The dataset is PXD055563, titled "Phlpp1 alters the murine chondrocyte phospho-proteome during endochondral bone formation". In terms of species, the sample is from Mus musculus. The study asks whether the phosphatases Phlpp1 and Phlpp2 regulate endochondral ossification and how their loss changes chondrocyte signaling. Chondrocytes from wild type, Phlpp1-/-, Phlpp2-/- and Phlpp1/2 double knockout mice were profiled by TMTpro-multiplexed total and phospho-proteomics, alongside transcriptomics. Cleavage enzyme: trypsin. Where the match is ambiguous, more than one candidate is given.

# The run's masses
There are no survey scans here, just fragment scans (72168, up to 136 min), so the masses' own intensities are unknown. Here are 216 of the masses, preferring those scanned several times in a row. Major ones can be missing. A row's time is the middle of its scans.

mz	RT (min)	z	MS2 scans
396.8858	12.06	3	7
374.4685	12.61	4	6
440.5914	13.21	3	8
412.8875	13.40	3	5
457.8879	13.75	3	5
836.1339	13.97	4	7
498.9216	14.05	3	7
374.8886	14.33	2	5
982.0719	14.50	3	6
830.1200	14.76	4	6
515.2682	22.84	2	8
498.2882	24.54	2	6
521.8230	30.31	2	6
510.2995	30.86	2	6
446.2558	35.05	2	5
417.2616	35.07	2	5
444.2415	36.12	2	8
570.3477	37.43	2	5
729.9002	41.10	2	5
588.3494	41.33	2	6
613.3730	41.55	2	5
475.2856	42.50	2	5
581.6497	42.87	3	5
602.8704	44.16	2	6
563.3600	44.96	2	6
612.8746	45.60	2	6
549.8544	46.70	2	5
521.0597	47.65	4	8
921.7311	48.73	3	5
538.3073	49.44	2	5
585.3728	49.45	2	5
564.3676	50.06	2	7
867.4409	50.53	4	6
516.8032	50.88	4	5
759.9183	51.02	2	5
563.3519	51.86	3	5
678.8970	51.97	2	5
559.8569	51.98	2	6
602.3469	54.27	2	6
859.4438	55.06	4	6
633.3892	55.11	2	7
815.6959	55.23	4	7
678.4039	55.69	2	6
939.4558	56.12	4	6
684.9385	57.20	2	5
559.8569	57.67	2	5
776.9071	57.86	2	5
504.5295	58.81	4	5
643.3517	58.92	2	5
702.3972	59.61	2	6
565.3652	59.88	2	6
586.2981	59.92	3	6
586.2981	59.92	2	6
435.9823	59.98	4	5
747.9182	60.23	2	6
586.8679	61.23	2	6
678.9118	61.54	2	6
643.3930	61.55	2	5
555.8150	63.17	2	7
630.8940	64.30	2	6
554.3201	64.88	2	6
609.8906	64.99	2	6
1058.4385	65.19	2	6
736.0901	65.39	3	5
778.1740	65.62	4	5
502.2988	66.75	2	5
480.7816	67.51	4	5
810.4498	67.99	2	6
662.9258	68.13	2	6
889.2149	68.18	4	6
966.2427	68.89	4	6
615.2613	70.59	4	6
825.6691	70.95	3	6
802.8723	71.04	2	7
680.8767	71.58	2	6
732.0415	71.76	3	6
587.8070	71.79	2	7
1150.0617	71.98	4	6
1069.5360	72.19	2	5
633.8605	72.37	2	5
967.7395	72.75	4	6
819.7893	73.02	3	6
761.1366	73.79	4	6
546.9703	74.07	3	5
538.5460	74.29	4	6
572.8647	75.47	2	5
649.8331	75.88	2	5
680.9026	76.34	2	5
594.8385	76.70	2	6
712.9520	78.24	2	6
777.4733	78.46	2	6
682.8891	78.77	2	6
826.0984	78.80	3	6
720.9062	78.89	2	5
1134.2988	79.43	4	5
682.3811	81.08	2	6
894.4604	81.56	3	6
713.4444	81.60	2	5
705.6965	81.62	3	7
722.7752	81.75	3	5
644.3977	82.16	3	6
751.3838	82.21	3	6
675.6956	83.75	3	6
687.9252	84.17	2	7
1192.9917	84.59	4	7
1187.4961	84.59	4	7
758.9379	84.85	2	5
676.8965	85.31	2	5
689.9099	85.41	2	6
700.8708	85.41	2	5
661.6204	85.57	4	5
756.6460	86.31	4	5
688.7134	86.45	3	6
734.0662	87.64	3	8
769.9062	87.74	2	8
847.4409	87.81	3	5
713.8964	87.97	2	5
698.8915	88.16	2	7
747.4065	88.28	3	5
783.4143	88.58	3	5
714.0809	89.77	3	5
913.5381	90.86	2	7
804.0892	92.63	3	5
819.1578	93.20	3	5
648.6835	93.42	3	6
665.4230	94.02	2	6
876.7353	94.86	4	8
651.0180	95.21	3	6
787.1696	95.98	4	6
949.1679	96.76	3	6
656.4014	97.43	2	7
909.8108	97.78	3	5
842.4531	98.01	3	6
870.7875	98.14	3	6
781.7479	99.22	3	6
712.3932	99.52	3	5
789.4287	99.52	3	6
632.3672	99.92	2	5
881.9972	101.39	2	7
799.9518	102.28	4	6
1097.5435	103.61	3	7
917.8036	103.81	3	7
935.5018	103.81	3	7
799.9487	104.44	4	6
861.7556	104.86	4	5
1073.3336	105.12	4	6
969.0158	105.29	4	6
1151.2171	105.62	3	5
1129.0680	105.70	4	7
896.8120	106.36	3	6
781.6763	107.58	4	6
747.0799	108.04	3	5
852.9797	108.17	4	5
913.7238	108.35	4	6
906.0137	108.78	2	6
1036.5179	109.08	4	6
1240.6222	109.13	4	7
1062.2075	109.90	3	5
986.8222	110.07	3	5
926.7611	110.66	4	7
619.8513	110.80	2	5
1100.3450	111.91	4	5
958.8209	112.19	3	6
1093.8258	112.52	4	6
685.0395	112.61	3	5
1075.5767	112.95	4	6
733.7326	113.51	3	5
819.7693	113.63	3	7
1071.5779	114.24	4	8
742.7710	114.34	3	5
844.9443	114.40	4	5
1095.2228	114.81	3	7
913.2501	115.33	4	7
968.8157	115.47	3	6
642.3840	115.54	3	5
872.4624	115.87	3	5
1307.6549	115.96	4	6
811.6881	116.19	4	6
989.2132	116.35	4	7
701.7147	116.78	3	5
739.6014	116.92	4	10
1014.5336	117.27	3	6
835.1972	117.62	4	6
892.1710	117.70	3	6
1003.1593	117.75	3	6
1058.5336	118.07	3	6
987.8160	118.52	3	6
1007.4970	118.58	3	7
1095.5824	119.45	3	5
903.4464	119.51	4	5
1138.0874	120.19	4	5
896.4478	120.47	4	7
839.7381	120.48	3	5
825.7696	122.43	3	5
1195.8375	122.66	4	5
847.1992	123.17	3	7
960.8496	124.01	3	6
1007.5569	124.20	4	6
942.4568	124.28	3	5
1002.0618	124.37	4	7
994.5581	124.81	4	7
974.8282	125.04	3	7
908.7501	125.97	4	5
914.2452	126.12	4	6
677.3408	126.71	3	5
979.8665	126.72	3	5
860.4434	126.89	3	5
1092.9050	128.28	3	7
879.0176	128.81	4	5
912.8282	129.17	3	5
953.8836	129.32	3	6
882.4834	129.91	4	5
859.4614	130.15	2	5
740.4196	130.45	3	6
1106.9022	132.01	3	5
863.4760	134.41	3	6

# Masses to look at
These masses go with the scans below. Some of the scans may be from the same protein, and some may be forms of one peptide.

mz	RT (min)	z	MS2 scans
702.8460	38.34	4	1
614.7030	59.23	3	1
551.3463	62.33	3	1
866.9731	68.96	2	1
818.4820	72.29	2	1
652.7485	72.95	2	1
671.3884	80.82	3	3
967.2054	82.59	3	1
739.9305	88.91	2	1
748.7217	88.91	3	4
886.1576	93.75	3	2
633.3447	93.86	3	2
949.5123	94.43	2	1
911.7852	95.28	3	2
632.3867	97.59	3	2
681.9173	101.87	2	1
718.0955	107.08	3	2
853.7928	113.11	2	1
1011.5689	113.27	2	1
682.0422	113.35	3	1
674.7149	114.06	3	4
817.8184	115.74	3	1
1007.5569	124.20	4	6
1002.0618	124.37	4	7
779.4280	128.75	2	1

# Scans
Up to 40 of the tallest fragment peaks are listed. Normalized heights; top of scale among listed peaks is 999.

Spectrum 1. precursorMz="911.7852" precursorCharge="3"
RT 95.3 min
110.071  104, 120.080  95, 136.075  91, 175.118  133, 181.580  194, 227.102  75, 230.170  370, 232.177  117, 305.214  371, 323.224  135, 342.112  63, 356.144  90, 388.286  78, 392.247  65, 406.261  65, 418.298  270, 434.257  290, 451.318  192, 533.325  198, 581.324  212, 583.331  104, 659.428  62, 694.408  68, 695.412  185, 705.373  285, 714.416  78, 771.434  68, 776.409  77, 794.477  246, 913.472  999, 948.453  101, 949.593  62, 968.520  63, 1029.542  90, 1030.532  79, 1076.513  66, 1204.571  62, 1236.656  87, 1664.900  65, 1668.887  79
Matched peaks: y8 (913.47), whole tag (305.21), b4 (705.37), b1 (418.30), b2 (533.33), y1 (175.12), b7 (948.45), imm(F) (120.08), int. PEE (356.14), b5 (776.41), b8 (1076.51), b10 (1204.57)
Potential peptides:
#1 (tmtpro)-LN(deam)GDAGDQGAQNNFIPEELNVGR [probable, 90%]
Source protein: Cullin-7 (Cul7, Q8VE73)

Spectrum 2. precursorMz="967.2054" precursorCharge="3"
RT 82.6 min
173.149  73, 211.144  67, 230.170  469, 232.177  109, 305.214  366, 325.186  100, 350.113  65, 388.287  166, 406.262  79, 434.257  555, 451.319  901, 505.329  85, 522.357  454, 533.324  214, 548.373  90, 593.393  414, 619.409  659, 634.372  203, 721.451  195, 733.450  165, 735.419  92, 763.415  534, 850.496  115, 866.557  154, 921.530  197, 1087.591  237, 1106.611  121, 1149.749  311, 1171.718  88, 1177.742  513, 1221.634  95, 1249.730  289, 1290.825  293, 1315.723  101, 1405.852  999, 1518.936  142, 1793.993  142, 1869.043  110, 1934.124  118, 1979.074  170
Matched peaks: b7 (1405.85), y1 (451.32), b1 (434.26), b5 (1177.74), y2 (522.36), y3 (593.39), whole tag (305.21), a5 (1149.75), b6 (1290.83), y6 (921.53), y4 (721.45), b12 (1979.07), b2 (866.56), b10 (1793.99), b8 (1518.94), y8 (1106.61), y5 (850.50), y9 (1221.63), y2-NH3 (505.33), a1 (406.26), int. PL (211.14)
Potential peptides:
#1 (tmtpro)-EK(tmtpro)TPLIDLC(cam)DGQAEQAAK(tmtpro) [confident, 99%]
Source protein: Constitutive coactivator of PPAR-gamma-like protein 1 (FAM120A, Q6A0A9)

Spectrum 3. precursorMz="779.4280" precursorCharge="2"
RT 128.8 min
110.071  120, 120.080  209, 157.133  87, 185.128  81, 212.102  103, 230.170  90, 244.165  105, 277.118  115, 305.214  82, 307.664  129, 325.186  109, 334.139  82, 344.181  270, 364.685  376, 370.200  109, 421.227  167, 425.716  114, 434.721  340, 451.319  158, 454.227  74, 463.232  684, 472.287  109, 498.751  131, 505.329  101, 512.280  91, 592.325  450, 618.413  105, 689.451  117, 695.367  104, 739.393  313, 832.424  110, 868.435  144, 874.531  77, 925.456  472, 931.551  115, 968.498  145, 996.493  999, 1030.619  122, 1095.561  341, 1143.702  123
Matched peaks: b7 (996.49), b6 (925.46), b3 (592.33), b8 (1095.56), b4 (739.39), imm(F) (120.08), a7 (968.50), b5 (868.44), int. FEG (334.14), whole tag (305.21)
Potential peptides:
#1 (tmtpro)-GTEFEGAVIALF [confident, 98%]
Source protein: Protein transport protein Sec61 subunit alpha isoform 2 (Sec61a2, Q9JLR1)

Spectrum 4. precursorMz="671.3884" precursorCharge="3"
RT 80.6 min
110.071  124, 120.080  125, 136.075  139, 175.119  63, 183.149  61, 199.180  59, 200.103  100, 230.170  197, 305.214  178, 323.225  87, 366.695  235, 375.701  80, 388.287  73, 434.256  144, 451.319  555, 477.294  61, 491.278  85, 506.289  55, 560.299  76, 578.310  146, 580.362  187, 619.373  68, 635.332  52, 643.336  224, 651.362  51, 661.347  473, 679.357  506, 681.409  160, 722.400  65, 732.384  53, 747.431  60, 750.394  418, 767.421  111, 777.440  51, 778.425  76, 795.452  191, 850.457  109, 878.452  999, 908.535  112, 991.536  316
Matched peaks: b6 (878.45), y1 (451.32), b4 (679.36), b4-H2O (661.35), b5 (750.39), b7 (991.54), y4 (795.45), y2 (580.36), whole tag (305.21), y3 (681.41), b3 (578.31), b1 (434.26), y5 (908.54), a6 (850.46), int. AQ (200.10), b2 (491.28), y4-NH3 (778.43), b3-H2O (560.30), a5 (722.40), b5-H2O (732.38), y4-H2O (777.44), a4 (651.36)
Potential peptides:
#1 (tmtpro)-EGSTAQLIINTEK(tmtpro) [confident, 99%]
Source protein: AP-3 complex subunit beta-1 (Ap3b1, Q9Z1T1)

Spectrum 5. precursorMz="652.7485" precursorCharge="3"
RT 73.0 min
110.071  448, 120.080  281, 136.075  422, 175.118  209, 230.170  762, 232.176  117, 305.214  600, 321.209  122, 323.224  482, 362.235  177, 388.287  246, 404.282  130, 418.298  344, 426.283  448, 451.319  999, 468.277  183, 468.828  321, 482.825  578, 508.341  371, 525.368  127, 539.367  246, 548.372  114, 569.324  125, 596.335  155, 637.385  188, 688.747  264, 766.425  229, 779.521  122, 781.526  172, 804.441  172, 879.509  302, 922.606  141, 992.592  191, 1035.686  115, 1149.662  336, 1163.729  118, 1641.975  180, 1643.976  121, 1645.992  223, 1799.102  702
Matched peaks: y1 (451.32), whole tag (305.21), b3²⁺ (482.83), b2²⁺ (426.28), y2 (508.34), y5 (879.51), b4²⁺ (539.37), y4 (766.43), y6 (992.59), y3 (637.39)
Potential peptides:
#1 (tmtpro)-K(tmtpro)NIILEEGK(tmtpro) [confident, 99%]
Source protein: Cofilin-1 (Cfl1, P18760)

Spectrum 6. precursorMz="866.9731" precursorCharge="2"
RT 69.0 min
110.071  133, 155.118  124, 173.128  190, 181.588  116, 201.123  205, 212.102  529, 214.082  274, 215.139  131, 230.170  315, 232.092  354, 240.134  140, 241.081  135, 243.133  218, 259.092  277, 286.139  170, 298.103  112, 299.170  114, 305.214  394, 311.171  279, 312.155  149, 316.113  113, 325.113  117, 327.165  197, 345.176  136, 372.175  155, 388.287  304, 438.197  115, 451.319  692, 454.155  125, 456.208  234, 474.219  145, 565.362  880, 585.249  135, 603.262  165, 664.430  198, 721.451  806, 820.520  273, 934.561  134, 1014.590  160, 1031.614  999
Matched peaks: y7 (1031.61), y2 (565.36), y4 (721.45), y1 (451.32), int. PN (212.10), whole tag (305.21), b3 (232.09), int. VPN (311.17), int. EE (259.09), b3-H2O (214.08), y5 (820.52), b5-H2O (456.21), int. LE (243.13), int. SL (201.12), y3 (664.43), b4-H2O (327.17), int. SL-CO (173.13), b6 (603.26), y7-NH3 (1014.59), int. LEE (372.18), b5 (474.22), b4 (345.18), b6-H2O (585.25), int. EE-H2O (241.08), y6 (934.56), int. LE-CO (215.14)
Potential peptides:
#1 SGSLEEVPNVGVNK(tmtpro) [confident, 99%]
Source protein: Biliverdin reductase A (Blvra, Q9CY64)

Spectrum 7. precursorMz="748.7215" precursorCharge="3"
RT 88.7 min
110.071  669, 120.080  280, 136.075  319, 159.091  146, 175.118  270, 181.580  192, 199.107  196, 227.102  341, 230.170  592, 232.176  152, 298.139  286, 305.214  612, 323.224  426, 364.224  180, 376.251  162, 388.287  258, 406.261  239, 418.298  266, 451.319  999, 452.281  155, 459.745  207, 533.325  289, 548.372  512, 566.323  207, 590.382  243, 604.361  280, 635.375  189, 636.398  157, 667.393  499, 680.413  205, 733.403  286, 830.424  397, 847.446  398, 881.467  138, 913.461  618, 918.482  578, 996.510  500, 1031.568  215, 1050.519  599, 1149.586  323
Matched peaks: imm(H) (110.07), y9-CH4SO (913.46), whole tag (305.21), y10-CH4SO (1050.52), b6 (918.48), b5 (847.45), y8 (830.42), y11-CH4SO (1149.59), b2 (533.33), b4 (733.40), b3 (604.36), y1 (175.12), b1 (418.30), b7 (1031.57), imm(W) (159.09)
Potential peptides:
#1 (tmtpro)-LDAENAIVHM(ox)GGQWLGGR [confident, 99%]
Source protein: Nucleolysin TIAR (Tial1, P70318)

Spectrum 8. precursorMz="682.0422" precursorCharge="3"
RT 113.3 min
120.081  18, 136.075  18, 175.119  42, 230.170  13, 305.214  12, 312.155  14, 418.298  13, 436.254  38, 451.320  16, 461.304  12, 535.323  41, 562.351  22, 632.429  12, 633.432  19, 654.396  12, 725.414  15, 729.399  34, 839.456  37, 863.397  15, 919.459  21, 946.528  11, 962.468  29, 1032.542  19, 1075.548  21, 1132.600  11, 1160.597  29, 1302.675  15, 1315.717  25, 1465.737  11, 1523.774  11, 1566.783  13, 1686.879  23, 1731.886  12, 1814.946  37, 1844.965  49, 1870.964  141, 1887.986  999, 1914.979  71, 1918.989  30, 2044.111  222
Matched peaks: parent (2044.11), y1 (175.12), b5 (839.46), y6 (729.40), y8-NH3 (962.47), b9 (1315.72), b3 (562.35), y9-NH3 (1075.55), imm(Y) (136.08), y7-NH3 (863.40), b4 (725.41), y11-NH3 (1302.68), y13-NH3 (1566.78), b2 (461.30), whole tag (305.21), y12-NH3 (1465.74)
Potential peptides:
#1 (tmtpro)-GVTYNIIVEALQNQR and a sodium ion in place of a proton (+21.982 Da), position not fixed by the fragments [possible, 40%]
#2 another sequence or form [possible, 60%]
Source protein: Fibronectin (Fn1, P11276), if the peptide is right

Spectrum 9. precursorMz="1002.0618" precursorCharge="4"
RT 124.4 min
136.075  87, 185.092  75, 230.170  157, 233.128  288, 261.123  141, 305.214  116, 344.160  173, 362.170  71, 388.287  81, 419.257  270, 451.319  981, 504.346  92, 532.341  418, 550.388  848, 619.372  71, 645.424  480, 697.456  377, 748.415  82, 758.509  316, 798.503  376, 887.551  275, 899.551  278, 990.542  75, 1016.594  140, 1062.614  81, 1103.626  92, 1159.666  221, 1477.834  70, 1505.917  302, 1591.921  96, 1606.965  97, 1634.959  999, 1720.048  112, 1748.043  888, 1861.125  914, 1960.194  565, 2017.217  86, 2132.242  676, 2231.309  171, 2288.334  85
Matched peaks: b9 (1634.96), y1 (451.32), b11 (1861.13), b10 (1748.04), y2 (550.39), b14 (2132.24), b12 (1960.19), b3 (645.42), b2 (532.34), y3 (697.46), y4 (798.50), b4 (758.51), b8 (1505.92), int. PY-CO (233.13), y5 (899.55), b5 (887.55), b1 (419.26), y7 (1159.67), int. PYT-H2O (344.16), b15 (2231.31), int. PY (261.12), b6 (1016.59), whole tag (305.21), a10 (1720.05), a9 (1606.97), a2 (504.35), imm(Y) (136.08), b13 (2017.22), b16 (2288.33), int. EEGK(tmtpro) (748.42), y6 (1062.61), int. EGK(tmtpro) (619.37), int. PYT (362.17)
Potential peptides:
#1 (tmtpro)-NIILEEGK(tmtpro)EILVGDVGQTVDDPYTTFVK(tmtpro) [confident, 99%]
Source protein: Cofilin-1 (Cfl1, P18760)

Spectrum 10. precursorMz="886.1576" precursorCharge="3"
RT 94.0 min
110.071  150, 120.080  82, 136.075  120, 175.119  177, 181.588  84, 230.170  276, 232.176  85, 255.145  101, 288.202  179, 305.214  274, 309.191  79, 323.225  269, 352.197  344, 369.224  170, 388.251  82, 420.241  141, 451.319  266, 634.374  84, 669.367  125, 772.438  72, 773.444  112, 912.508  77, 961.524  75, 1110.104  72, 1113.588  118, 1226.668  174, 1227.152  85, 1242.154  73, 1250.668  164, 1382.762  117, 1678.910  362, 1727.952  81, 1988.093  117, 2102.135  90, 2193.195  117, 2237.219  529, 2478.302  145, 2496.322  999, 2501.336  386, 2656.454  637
Matched peaks: parent (2656.45), y21 (2237.22), y16 (1678.91), y3-NH3 (352.20), whole tag (305.21), y1 (175.12), y11 (1226.67), y3 (369.22), b1 (420.24), y6 (669.37), y10 (1113.59), b16 (1988.09), y13 (1382.76), y2-NH3 (255.15), b17 (2102.14), b3 (634.37), b14-H2O (1727.95), y18²⁺ (961.52), b12²⁺ (772.44), y21-H2O²⁺ (1110.10)
Potential peptides:
#1 (tmtpro)-DTLTSRPAQGVITTLENVSPPR [confident, 99%]
Source protein: Fibronectin (Fn1, P11276)

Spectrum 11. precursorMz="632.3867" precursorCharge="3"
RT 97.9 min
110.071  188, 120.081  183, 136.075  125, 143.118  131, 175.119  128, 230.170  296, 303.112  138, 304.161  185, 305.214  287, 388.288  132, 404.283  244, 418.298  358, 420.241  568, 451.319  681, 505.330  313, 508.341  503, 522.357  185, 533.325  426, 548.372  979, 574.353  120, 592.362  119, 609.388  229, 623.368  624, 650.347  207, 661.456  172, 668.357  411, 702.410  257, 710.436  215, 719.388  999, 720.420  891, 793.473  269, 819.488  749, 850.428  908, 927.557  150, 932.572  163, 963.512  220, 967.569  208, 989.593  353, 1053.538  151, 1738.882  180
Matched peaks: b4 (720.42), b5 (819.49), y1 (451.32), y3 (623.37), y2 (508.34), b7 (989.59), b2 (505.33), whole tag (305.21), y5 (793.47), b4-H2O (702.41), b1 (404.28), b6 (932.57), b3-H2O (574.35), b3 (592.36)
Potential peptides:
#1 (tmtpro)-VTSQVLGLGIN(deam)GK(tmtpro) [confident, 99%]
Source protein: MAP kinase-activated protein kinase 2 (Mapkapk2, P49138)

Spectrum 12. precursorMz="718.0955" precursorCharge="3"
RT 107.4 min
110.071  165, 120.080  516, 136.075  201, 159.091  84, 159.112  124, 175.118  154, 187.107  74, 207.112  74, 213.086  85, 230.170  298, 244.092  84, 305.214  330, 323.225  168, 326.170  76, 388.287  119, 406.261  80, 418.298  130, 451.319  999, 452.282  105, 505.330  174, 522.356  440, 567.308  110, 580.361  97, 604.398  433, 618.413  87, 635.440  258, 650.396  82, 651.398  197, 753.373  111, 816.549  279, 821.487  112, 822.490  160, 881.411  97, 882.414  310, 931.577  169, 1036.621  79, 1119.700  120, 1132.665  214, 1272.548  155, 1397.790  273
Matched peaks: y1 (451.32), y2 (522.36), b3 (604.40), whole tag (305.21), b5 (816.55), y3 (635.44), b2 (505.33), b6 (931.58), y3-NH3 (618.41), b1 (406.26)
Potential peptides:
#1 (tmtpro)-TVVLVDQTEDILAK(tmtpro) [confident, 99%]
Source protein: Hydroxyacyl-coenzyme A dehydrogenase, mitochondrial (Hadh, Q61425)

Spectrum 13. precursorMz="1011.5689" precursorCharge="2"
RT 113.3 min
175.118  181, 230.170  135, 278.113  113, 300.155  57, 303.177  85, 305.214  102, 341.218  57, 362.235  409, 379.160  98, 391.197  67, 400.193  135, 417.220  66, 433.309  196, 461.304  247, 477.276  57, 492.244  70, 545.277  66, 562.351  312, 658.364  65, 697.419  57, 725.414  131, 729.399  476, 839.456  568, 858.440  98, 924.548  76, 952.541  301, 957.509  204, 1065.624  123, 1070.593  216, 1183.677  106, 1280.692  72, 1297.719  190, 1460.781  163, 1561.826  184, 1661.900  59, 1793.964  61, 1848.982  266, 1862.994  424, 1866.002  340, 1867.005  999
Matched peaks: b5 (839.46), y6 (729.40), b1 (362.24), b3 (562.35), b6 (952.54), b2 (461.30), y9 (1070.59), y8 (957.51), a2 (433.31), y11 (1297.72), y13 (1561.83), y1 (175.12), y12 (1460.78), y3-NH3 (400.19), b4 (725.41), b7 (1065.62), int. YN (278.11), y10 (1183.68), whole tag (305.21), y7 (858.44), int. TYN (379.16), y2 (303.18), a6 (924.55), y11-NH3 (1280.69), int. TYNI (492.24), int. YNI (391.20), y4 (545.28), y3 (417.22), y5 (658.36), int. VEA (300.16), int. NII (341.22), a4 (697.42)
Potential peptides:
#1 (tmtpro)-GVTYNIIVEALQNQR [confident, 99%]
Source protein: Fibronectin (Fn1, P11276)

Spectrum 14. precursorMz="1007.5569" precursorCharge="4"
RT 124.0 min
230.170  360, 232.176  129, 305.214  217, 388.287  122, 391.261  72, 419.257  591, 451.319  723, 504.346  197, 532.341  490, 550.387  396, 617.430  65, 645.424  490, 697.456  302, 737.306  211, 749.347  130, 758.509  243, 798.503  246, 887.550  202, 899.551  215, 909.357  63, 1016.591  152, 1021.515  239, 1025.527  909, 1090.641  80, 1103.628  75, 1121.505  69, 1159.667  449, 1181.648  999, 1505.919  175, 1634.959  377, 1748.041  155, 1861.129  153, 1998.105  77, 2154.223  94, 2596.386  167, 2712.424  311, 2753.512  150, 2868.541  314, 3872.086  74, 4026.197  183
Relative to scan 9, the neutral mass is about 21.98 Da heavier. Shared peaks include scan 9's b10, b11, y1, y2, y3, y4, y5 and y7.
Matched peaks: y1 (451.32), b1 (419.26), b3 (645.42), b2 (532.34), y7 (1159.67), y2 (550.39), b9 (1634.96), b21 (2868.54), y3 (697.46), y4 (798.50), b4 (758.51), whole tag (305.21), y5 (899.55), b5 (887.55), a2 (504.35), b8 (1505.92), b10 (1748.04), b11 (1861.13), b6 (1016.59), b20 (2753.51), a1 (391.26), a3 (617.43)
Potential peptides:
#1 (tmtpro)-NIILEEGK(tmtpro)EILVGDVGQTVDDPYTTFVK(tmtpro) + a sodium ion in place of a proton (+21.982 Da) (site open) [probable, 90%]
Source protein: Cofilin-1 (Cfl1, P18760)

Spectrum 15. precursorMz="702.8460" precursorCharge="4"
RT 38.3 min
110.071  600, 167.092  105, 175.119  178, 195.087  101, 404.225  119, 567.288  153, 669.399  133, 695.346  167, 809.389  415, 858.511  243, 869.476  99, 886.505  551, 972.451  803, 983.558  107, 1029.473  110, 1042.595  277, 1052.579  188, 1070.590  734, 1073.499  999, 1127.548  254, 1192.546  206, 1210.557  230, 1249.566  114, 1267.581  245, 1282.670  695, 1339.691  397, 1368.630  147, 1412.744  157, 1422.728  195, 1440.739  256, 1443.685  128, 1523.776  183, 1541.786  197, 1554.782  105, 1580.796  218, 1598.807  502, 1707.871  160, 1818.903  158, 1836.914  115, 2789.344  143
Matched peaks: y8 (1073.50), y7 (972.45), b8 (1070.59), b10 (1282.67), imm(H) (110.07), b6 (886.51), b14 (1598.81), y6 (809.39), b11 (1339.69), a8 (1042.60), b12 (1440.74), y10 (1267.58), a6 (858.51), y9 (1210.56), b14-H2O (1580.80), y9-H2O (1192.55), b13 (1541.79), b12-H2O (1422.73), b8-H2O (1052.58), b13-H2O (1523.78), y1 (175.12), y5 (695.35), b16-H2O (1818.90), a12 (1412.74), y4 (567.29), y11 (1368.63), b4-NH3 (669.40), y3 (404.23), b16 (1836.91), y10-H2O (1249.57), b7 (983.56), int. GH-CO (167.09), int. GH (195.09), b6-NH3 (869.48)
Potential peptides:
#1 (tmtpro)-RPGAAEPSPDGTTGHTYNQYTQR [confident, 99%]
Source protein: Fibronectin (Fn1, P11276)

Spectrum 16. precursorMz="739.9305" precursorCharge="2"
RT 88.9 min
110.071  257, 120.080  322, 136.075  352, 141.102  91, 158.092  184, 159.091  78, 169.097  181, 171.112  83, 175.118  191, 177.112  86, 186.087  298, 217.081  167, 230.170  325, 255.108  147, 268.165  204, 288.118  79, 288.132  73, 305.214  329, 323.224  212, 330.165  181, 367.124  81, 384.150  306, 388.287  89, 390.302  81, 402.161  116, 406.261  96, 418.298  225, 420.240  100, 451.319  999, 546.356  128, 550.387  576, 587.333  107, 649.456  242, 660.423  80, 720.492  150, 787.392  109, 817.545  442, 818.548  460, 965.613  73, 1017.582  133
Matched peaks: y1 (451.32), y2 (550.39), y5 iso1 (818.55), y5 (817.55), whole tag (305.21), imm(F) (120.08), b4-H2O (384.15), b2 (186.09), y3 (649.46), int. PAV (268.17), a2 (158.09), int. SEL (330.17), int. PA (169.10), int. SE (217.08), y4 (720.49), b3-H2O (255.11), b4 (402.16), int. PA-CO (141.10), int. AV (171.11), int. ASE (288.12)
Potential peptides:
#1 NASELFPAVVK(tmtpro) [confident, 99%]
Source protein: AP-3 complex subunit beta-1 (Ap3b1, Q9Z1T1)

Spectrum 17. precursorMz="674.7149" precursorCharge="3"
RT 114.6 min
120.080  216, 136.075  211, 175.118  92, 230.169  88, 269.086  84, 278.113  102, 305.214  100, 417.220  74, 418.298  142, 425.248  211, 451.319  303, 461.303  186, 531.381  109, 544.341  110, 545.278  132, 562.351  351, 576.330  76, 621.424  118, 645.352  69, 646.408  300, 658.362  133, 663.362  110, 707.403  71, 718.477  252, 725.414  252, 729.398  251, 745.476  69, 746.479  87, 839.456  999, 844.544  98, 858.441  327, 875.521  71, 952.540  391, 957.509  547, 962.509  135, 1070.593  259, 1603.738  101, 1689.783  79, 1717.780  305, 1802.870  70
The same neutral mass as scan 13, in a different charge state. The peaks in common include scan 13's y1, y3, y4, y5, y6, y7, y8 and y9.
Matched peaks: b5 (839.46), y8 (957.51), b6 (952.54), b3 (562.35), y7 (858.44), y9 (1070.59), b4 (725.41), y6 (729.40), imm(Y) (136.08), b2 (461.30), y5 (658.36), y4 (545.28), b3-H2O (544.34), int. YN (278.11), whole tag (305.21), y1 (175.12), y3 (417.22), b4-H2O (707.40)
Potential peptides:
#1 (tmtpro)-GVTYNIIVEALQNQR [confident, 99%]
Source protein: Fibronectin (Fn1, P11276)

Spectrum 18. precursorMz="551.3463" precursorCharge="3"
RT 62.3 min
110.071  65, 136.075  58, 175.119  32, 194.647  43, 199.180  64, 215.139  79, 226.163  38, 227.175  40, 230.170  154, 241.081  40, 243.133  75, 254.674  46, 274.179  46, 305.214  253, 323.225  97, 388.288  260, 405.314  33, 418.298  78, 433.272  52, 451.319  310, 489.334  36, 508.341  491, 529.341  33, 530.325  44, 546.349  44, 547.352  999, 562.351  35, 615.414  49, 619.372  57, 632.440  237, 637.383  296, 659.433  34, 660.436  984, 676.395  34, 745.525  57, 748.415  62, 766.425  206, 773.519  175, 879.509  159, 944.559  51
Against scan 5, the neutral mass is about 304.21 Da lighter. The peaks in common include scan 5's y1, y2, y3, y4 and y5. Shifted by that mass, divided by the ion's charge: that scan's b2²⁺ to 274.18.
Matched peaks: b2 (547.35), b3 (660.44), y2 (508.34), y1 (451.32), y3 (637.38), whole tag (305.21), a3 (632.44), y4 (766.43), b4 (773.52), y5 (879.51), int. LE-CO (215.14), int. LE (243.13), int. II-CO (199.18), y4-H2O (748.42), y3-H2O (619.37), a4 (745.53), y2²⁺ (254.67), b2²⁺ (274.18), b2-NH3 (530.33), int. II (227.18), y1²⁺ (226.16), b2-H2O (529.34), a1 (405.31)
Potential peptides:
#1 K(tmtpro)NIILEEGK(tmtpro) [probable, 90%]
#2 (tmtpro)-KNIILEEGK(tmtpro) [unlikely, 5%]
Source protein: Cofilin-1 (Cfl1, P18760)

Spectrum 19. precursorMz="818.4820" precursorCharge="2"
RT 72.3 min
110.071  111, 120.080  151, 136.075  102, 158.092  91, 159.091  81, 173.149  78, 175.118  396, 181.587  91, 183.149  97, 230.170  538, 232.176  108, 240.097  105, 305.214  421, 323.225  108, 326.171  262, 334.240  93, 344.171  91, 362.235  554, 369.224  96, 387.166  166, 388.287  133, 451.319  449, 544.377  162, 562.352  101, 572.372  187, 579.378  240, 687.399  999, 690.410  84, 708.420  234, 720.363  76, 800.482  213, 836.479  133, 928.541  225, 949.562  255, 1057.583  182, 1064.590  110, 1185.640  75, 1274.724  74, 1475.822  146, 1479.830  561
Matched peaks: b4 (687.40), b1 (362.24), y1 (451.32), whole tag (305.21), int. PLD (326.17), y5 (949.56), y2 (579.38), y3 (708.42), b6 (928.54), b5 (800.48), b3 (572.37), b7 (1057.58), a3 (544.38), y4 (836.48), y6 (1064.59), y2-NH3 (562.35), a1 (334.24), y3-H2O (690.41), b8 (1185.64), y8 (1274.72)
Potential peptides:
#1 (tmtpro)-GPLDLQEQK(tmtpro) [confident, 99%]
Source protein: Cullin-7 (Cul7, Q8VE73)

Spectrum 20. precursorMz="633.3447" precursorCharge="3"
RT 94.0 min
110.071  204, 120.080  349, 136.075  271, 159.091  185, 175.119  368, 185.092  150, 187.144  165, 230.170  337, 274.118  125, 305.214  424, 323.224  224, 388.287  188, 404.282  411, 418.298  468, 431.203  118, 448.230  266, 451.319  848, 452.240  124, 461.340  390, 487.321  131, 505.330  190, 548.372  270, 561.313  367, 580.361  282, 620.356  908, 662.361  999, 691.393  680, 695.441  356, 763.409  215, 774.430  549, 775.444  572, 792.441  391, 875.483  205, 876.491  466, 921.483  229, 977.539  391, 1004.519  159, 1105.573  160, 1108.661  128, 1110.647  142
Matched peaks: y5 (662.36), b3 (620.36), b4 (691.39), y6 (775.44), b5-H2O (774.43), y7 (876.49), whole tag (305.21), b1 (404.28), b5 (792.44), y8 (977.54), y1 (175.12), y4 (561.31), y3 (448.23), b6 (921.48), b2 (505.33), imm(W) (159.09), b8-H2O (1105.57), b7-H2O (1004.52), b2-H2O (487.32), int. SW (274.12), y3-NH3 (431.20)
Potential peptides:
#1 (tmtpro)-VTDATETTITISWR [confident, 99%]
Source protein: Fibronectin (Fn1, P11276)

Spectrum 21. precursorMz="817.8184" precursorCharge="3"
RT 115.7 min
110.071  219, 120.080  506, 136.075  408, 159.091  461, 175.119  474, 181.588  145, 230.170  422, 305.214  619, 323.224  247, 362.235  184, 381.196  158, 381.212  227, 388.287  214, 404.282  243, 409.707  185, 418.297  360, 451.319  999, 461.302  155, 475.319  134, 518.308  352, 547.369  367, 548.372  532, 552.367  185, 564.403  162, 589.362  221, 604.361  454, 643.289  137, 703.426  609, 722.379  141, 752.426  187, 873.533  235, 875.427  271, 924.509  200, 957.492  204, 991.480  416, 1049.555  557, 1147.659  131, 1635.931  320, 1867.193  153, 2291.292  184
Matched peaks: whole tag (305.21), b4 (703.43), y8 (1049.56), imm(F) (120.08), y1 (175.12), imm(W) (159.09), b3 (604.36), y4 (518.31), y11 (1635.93), b6 (873.53), b1 (362.24), b2 (475.32)
Potential peptides:
#1 (tmtpro)-GLEVLGPK(tmtpro)PTFWPVFR [confident, 99%]
Source protein: Cullin-7 (Cul7, Q8VE73)

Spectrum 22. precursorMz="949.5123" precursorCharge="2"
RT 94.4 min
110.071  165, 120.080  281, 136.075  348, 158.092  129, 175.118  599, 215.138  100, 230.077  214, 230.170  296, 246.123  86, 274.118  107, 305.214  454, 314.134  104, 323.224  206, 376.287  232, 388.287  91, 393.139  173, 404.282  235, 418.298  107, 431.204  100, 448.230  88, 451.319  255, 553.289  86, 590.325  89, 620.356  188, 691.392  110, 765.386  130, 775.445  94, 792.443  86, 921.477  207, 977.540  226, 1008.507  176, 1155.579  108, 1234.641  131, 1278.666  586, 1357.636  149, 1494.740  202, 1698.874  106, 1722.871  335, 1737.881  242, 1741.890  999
Same neutral mass as scan 20, in a different charge state and at about the same time. Recurring here: that scan's b3, b4, b5, b6, y1, y3, y6 and y8.
Matched peaks: y1 (175.12), y11 (1278.67), whole tag (305.21), b1 (404.28), a1 (376.29), y8 (977.54), b6 (921.48), y13 (1494.74), b3 (620.36), y1-NH3 (158.09), b4 (691.39), y3-NH3 (431.20), y6 (775.45), y3 (448.23), b5 (792.44)
Potential peptides:
#1 (tmtpro)-VTDATETTITISWR [confident, 99%]
Source protein: Fibronectin (Fn1, P11276)

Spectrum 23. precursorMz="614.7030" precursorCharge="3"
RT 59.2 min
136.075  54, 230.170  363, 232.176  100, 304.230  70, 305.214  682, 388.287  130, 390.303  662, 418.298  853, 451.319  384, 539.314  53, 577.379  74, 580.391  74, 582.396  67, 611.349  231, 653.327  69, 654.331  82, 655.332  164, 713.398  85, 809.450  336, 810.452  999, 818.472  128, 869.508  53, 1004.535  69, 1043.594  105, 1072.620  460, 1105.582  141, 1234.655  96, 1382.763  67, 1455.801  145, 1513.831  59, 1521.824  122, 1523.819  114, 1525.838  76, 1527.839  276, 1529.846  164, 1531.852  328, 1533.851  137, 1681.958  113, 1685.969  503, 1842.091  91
Matched peaks: whole tag (305.21), y1 (451.32), y7 (1105.58), y4 (818.47), parent (1842.09), y6 (1004.54), imm(Y) (136.08)
Potential peptides:
#1 (tmtpro)-K(tmtpro)TGEGFYK(tmtpro) [probable, 90%]
Source protein: Hydroxyacyl-coenzyme A dehydrogenase, mitochondrial (Hadh, Q61425)

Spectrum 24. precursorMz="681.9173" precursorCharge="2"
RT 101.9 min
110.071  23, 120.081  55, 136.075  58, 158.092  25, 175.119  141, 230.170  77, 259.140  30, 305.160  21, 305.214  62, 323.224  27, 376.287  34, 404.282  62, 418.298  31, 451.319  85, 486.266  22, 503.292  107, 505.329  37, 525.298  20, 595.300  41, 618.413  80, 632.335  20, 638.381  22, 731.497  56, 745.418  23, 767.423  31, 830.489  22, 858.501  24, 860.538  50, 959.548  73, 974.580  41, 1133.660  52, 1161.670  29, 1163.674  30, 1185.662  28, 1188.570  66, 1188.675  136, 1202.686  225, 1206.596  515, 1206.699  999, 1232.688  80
Matched peaks: y1 (175.12), y4 (503.29), b3 (618.41), y8 (959.55), b1 (404.28), whole tag (305.21), b4 (731.50), b5 (860.54), b6 (974.58), b2 (505.33), a1 (376.29), y2-NH3 (259.14), y1-NH3 (158.09), y7 (858.50), y6 (745.42), y4-NH3 (486.27), y5 (632.34)
Potential peptides:
#1 (tmtpro)-VTLLENLTR [confident, 99%]
Source protein: Cullin-7 (Cul7, Q8VE73) (or a close relative)

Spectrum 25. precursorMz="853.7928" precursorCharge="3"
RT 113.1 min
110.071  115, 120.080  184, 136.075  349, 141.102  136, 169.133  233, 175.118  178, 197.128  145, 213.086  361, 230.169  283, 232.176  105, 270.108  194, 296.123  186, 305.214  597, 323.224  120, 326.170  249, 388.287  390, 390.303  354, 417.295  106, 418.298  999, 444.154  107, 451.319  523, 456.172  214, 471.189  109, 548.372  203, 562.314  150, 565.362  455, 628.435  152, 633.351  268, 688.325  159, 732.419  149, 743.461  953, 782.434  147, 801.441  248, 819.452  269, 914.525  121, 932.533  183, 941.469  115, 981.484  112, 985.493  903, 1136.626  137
Matched peaks: y9 (985.49), whole tag (305.21), b5 (819.45), b3 (633.35), int. PDL (326.17), b5-H2O (801.44), int. GPD (270.11), imm(F) (120.08), b6 (932.53), y1 (175.12), y6 (688.33), b2 (562.31), b4 (732.42), b8 (1136.63), b6-H2O (914.53)
Potential peptides:
#1 (tmtpro)-QEAVSLFGPDLIPVTPASEER [probable, 90%]
Source protein: HSPB1-associated protein 1 (Hspbap1, Q8BK58)

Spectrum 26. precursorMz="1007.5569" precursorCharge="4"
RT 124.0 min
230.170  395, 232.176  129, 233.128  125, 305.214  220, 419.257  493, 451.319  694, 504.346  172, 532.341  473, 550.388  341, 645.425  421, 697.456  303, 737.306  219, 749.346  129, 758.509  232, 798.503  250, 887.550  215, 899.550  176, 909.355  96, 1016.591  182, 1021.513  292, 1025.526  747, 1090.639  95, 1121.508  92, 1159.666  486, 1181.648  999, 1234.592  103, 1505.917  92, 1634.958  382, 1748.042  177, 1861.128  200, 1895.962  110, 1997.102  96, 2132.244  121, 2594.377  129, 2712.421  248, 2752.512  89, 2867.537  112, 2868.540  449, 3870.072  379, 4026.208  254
Same precursor as scan 14 and at about the same time. A modification may sit on another residue here, which would move the fragments between the two sites. The peaks in common include that scan's b11, b21, y1, y2, y3, y4, y5 and y7.
Matched peaks: y1 (451.32), b1 (419.26), y7 (1159.67), b2 (532.34), b21 (2868.54), b3 (645.43), b9 (1634.96), y2 (550.39), y3 (697.46), y4 (798.50), b4 (758.51), whole tag (305.21), b5 (887.55), b11 (1861.13), b6 (1016.59), b10 (1748.04), y5 (899.55), a2 (504.35), b14 (2132.24), y14 (1895.96), b8 (1505.92)
Potential peptides:
#1 (tmtpro)-NIILEEGK(tmtpro)EILVGDVGQTVDDPYTTFVK(tmtpro), carrying a sodium ion in place of a proton (+21.982 Da) at an undetermined site [probable, 90%]
Source protein: Cofilin-1 (Cfl1, P18760)

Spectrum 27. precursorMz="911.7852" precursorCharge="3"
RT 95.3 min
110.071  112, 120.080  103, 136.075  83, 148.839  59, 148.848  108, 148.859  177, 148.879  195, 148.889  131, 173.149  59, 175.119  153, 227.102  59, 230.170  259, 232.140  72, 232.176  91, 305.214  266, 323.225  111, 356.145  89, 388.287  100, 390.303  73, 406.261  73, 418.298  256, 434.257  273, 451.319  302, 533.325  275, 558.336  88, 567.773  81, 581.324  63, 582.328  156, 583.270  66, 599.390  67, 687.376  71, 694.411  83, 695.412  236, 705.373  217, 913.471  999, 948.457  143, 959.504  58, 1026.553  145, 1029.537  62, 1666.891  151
The same precursor as scan 1 and at about the same time. The peaks in common include that scan's b1, b2, b4, b7, y1 and y8.
Matched peaks: y8 (913.47), b2 (533.33), whole tag (305.21), b1 (418.30), b4 (705.37), y1 (175.12), y9 (1026.55), b7 (948.46), imm(F) (120.08), int. PEE (356.15), y5 (558.34), a1 (390.30), y2 (232.14), y6 (687.38), int. PEELN (583.27), int. PE (227.10)
Potential peptides:
#1 (tmtpro)-LN(deam)GDAGDQGAQNNFIPEELNVGR [probable, 90%]
Source protein: Cullin-7 (Cul7, Q8VE73)

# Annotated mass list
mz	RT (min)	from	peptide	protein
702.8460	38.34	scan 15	(tmtpro)-RPGAAEPSPDGTTGHTYNQYTQR	Fn1
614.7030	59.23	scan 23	(tmtpro)-K(tmtpro)TGEGFYK(tmtpro)	Hadh
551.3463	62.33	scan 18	K(tmtpro)NIILEEGK(tmtpro) (site uncertain)	Cfl1
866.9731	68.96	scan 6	SGSLEEVPNVGVNK(tmtpro)	Blvra
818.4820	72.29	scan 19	(tmtpro)-GPLDLQEQK(tmtpro)	Cul7
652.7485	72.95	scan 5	(tmtpro)-K(tmtpro)NIILEEGK(tmtpro)	Cfl1
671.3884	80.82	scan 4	(tmtpro)-EGSTAQLIINTEK(tmtpro)	Ap3b1
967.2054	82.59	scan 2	(tmtpro)-EK(tmtpro)TPLIDLC(cam)DGQAEQAAK(tmtpro)	FAM120A
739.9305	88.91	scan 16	NASELFPAVVK(tmtpro)	Ap3b1
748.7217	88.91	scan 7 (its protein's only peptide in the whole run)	(tmtpro)-LDAENAIVHM(ox)GGQWLGGR	Tial1 (rests on one peptide)
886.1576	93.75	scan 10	(tmtpro)-DTLTSRPAQGVITTLENVSPPR	Fn1
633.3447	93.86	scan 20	(tmtpro)-VTDATETTITISWR	Fn1
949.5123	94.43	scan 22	(tmtpro)-VTDATETTITISWR	Fn1
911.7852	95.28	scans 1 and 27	(tmtpro)-LN(deam)GDAGDQGAQNNFIPEELNVGR	Cul7
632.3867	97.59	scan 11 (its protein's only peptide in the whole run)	(tmtpro)-VTSQVLGLGIN(deam)GK(tmtpro)	Mapkapk2 (rests on one peptide)
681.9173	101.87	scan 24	(tmtpro)-VTLLENLTR	Cul7 (or a close relative)
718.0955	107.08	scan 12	(tmtpro)-TVVLVDQTEDILAK(tmtpro)	Hadh
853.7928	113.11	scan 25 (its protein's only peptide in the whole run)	(tmtpro)-QEAVSLFGPDLIPVTPASEER	Hspbap1 (rests on one peptide)
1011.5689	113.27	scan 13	(tmtpro)-GVTYNIIVEALQNQR	Fn1
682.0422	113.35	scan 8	(tmtpro)-GVTYNIIVEALQNQR plus a sodium ion in place of a proton (+21.982 Da), site not determined (only a guess)	Fn1, if the peptide is right
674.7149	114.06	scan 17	(tmtpro)-GVTYNIIVEALQNQR	Fn1
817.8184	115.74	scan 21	(tmtpro)-GLEVLGPK(tmtpro)PTFWPVFR	Cul7
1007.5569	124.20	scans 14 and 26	(tmtpro)-NIILEEGK(tmtpro)EILVGDVGQTVDDPYTTFVK(tmtpro) with a sodium ion in place of a proton (+21.982 Da); the site is not settled	Cfl1
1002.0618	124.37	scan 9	(tmtpro)-NIILEEGK(tmtpro)EILVGDVGQTVDDPYTTFVK(tmtpro)	Cfl1
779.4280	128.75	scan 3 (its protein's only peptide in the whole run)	(tmtpro)-GTEFEGAVIALF	Sec61a2 (rests on one peptide)

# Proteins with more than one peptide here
- Scans 1, 19, 21, 24 and 27: 4 peptides of Cullin-7 (Cul7, Q8VE73). These scans cover residues 265-287, 911-919, 942-957 and 1501-1509 of its 1689 residues. 1 of the peptides could also come from a close relative.
- Scans 4 and 16: 2 peptides of AP-3 complex subunit beta-1 (Ap3b1, Q9Z1T1). These scans cover residues 75-85 and 1075-1087 of its 1105 residues.
- Scans 5, 9, 14, 18 and 26: 2 peptides of Cofilin-1 (Cfl1, P18760). These scans cover residues 45-73 of its 166 residues.
- Scans 10, 13, 15, 17, 20 and 22: 4 peptides of Fibronectin (Fn1, P11276). These scans cover residues 1887-1908, 1912-1925, 2255-2269 and 2425-2447 of its 2477 residues. Scan 8 may belong here too.
- Scans 12 and 23: 2 peptides of Hydroxyacyl-coenzyme A dehydrogenase, mitochondrial (Hadh, Q61425). These scans cover residues 52-65 and 305-312 of its 314 residues.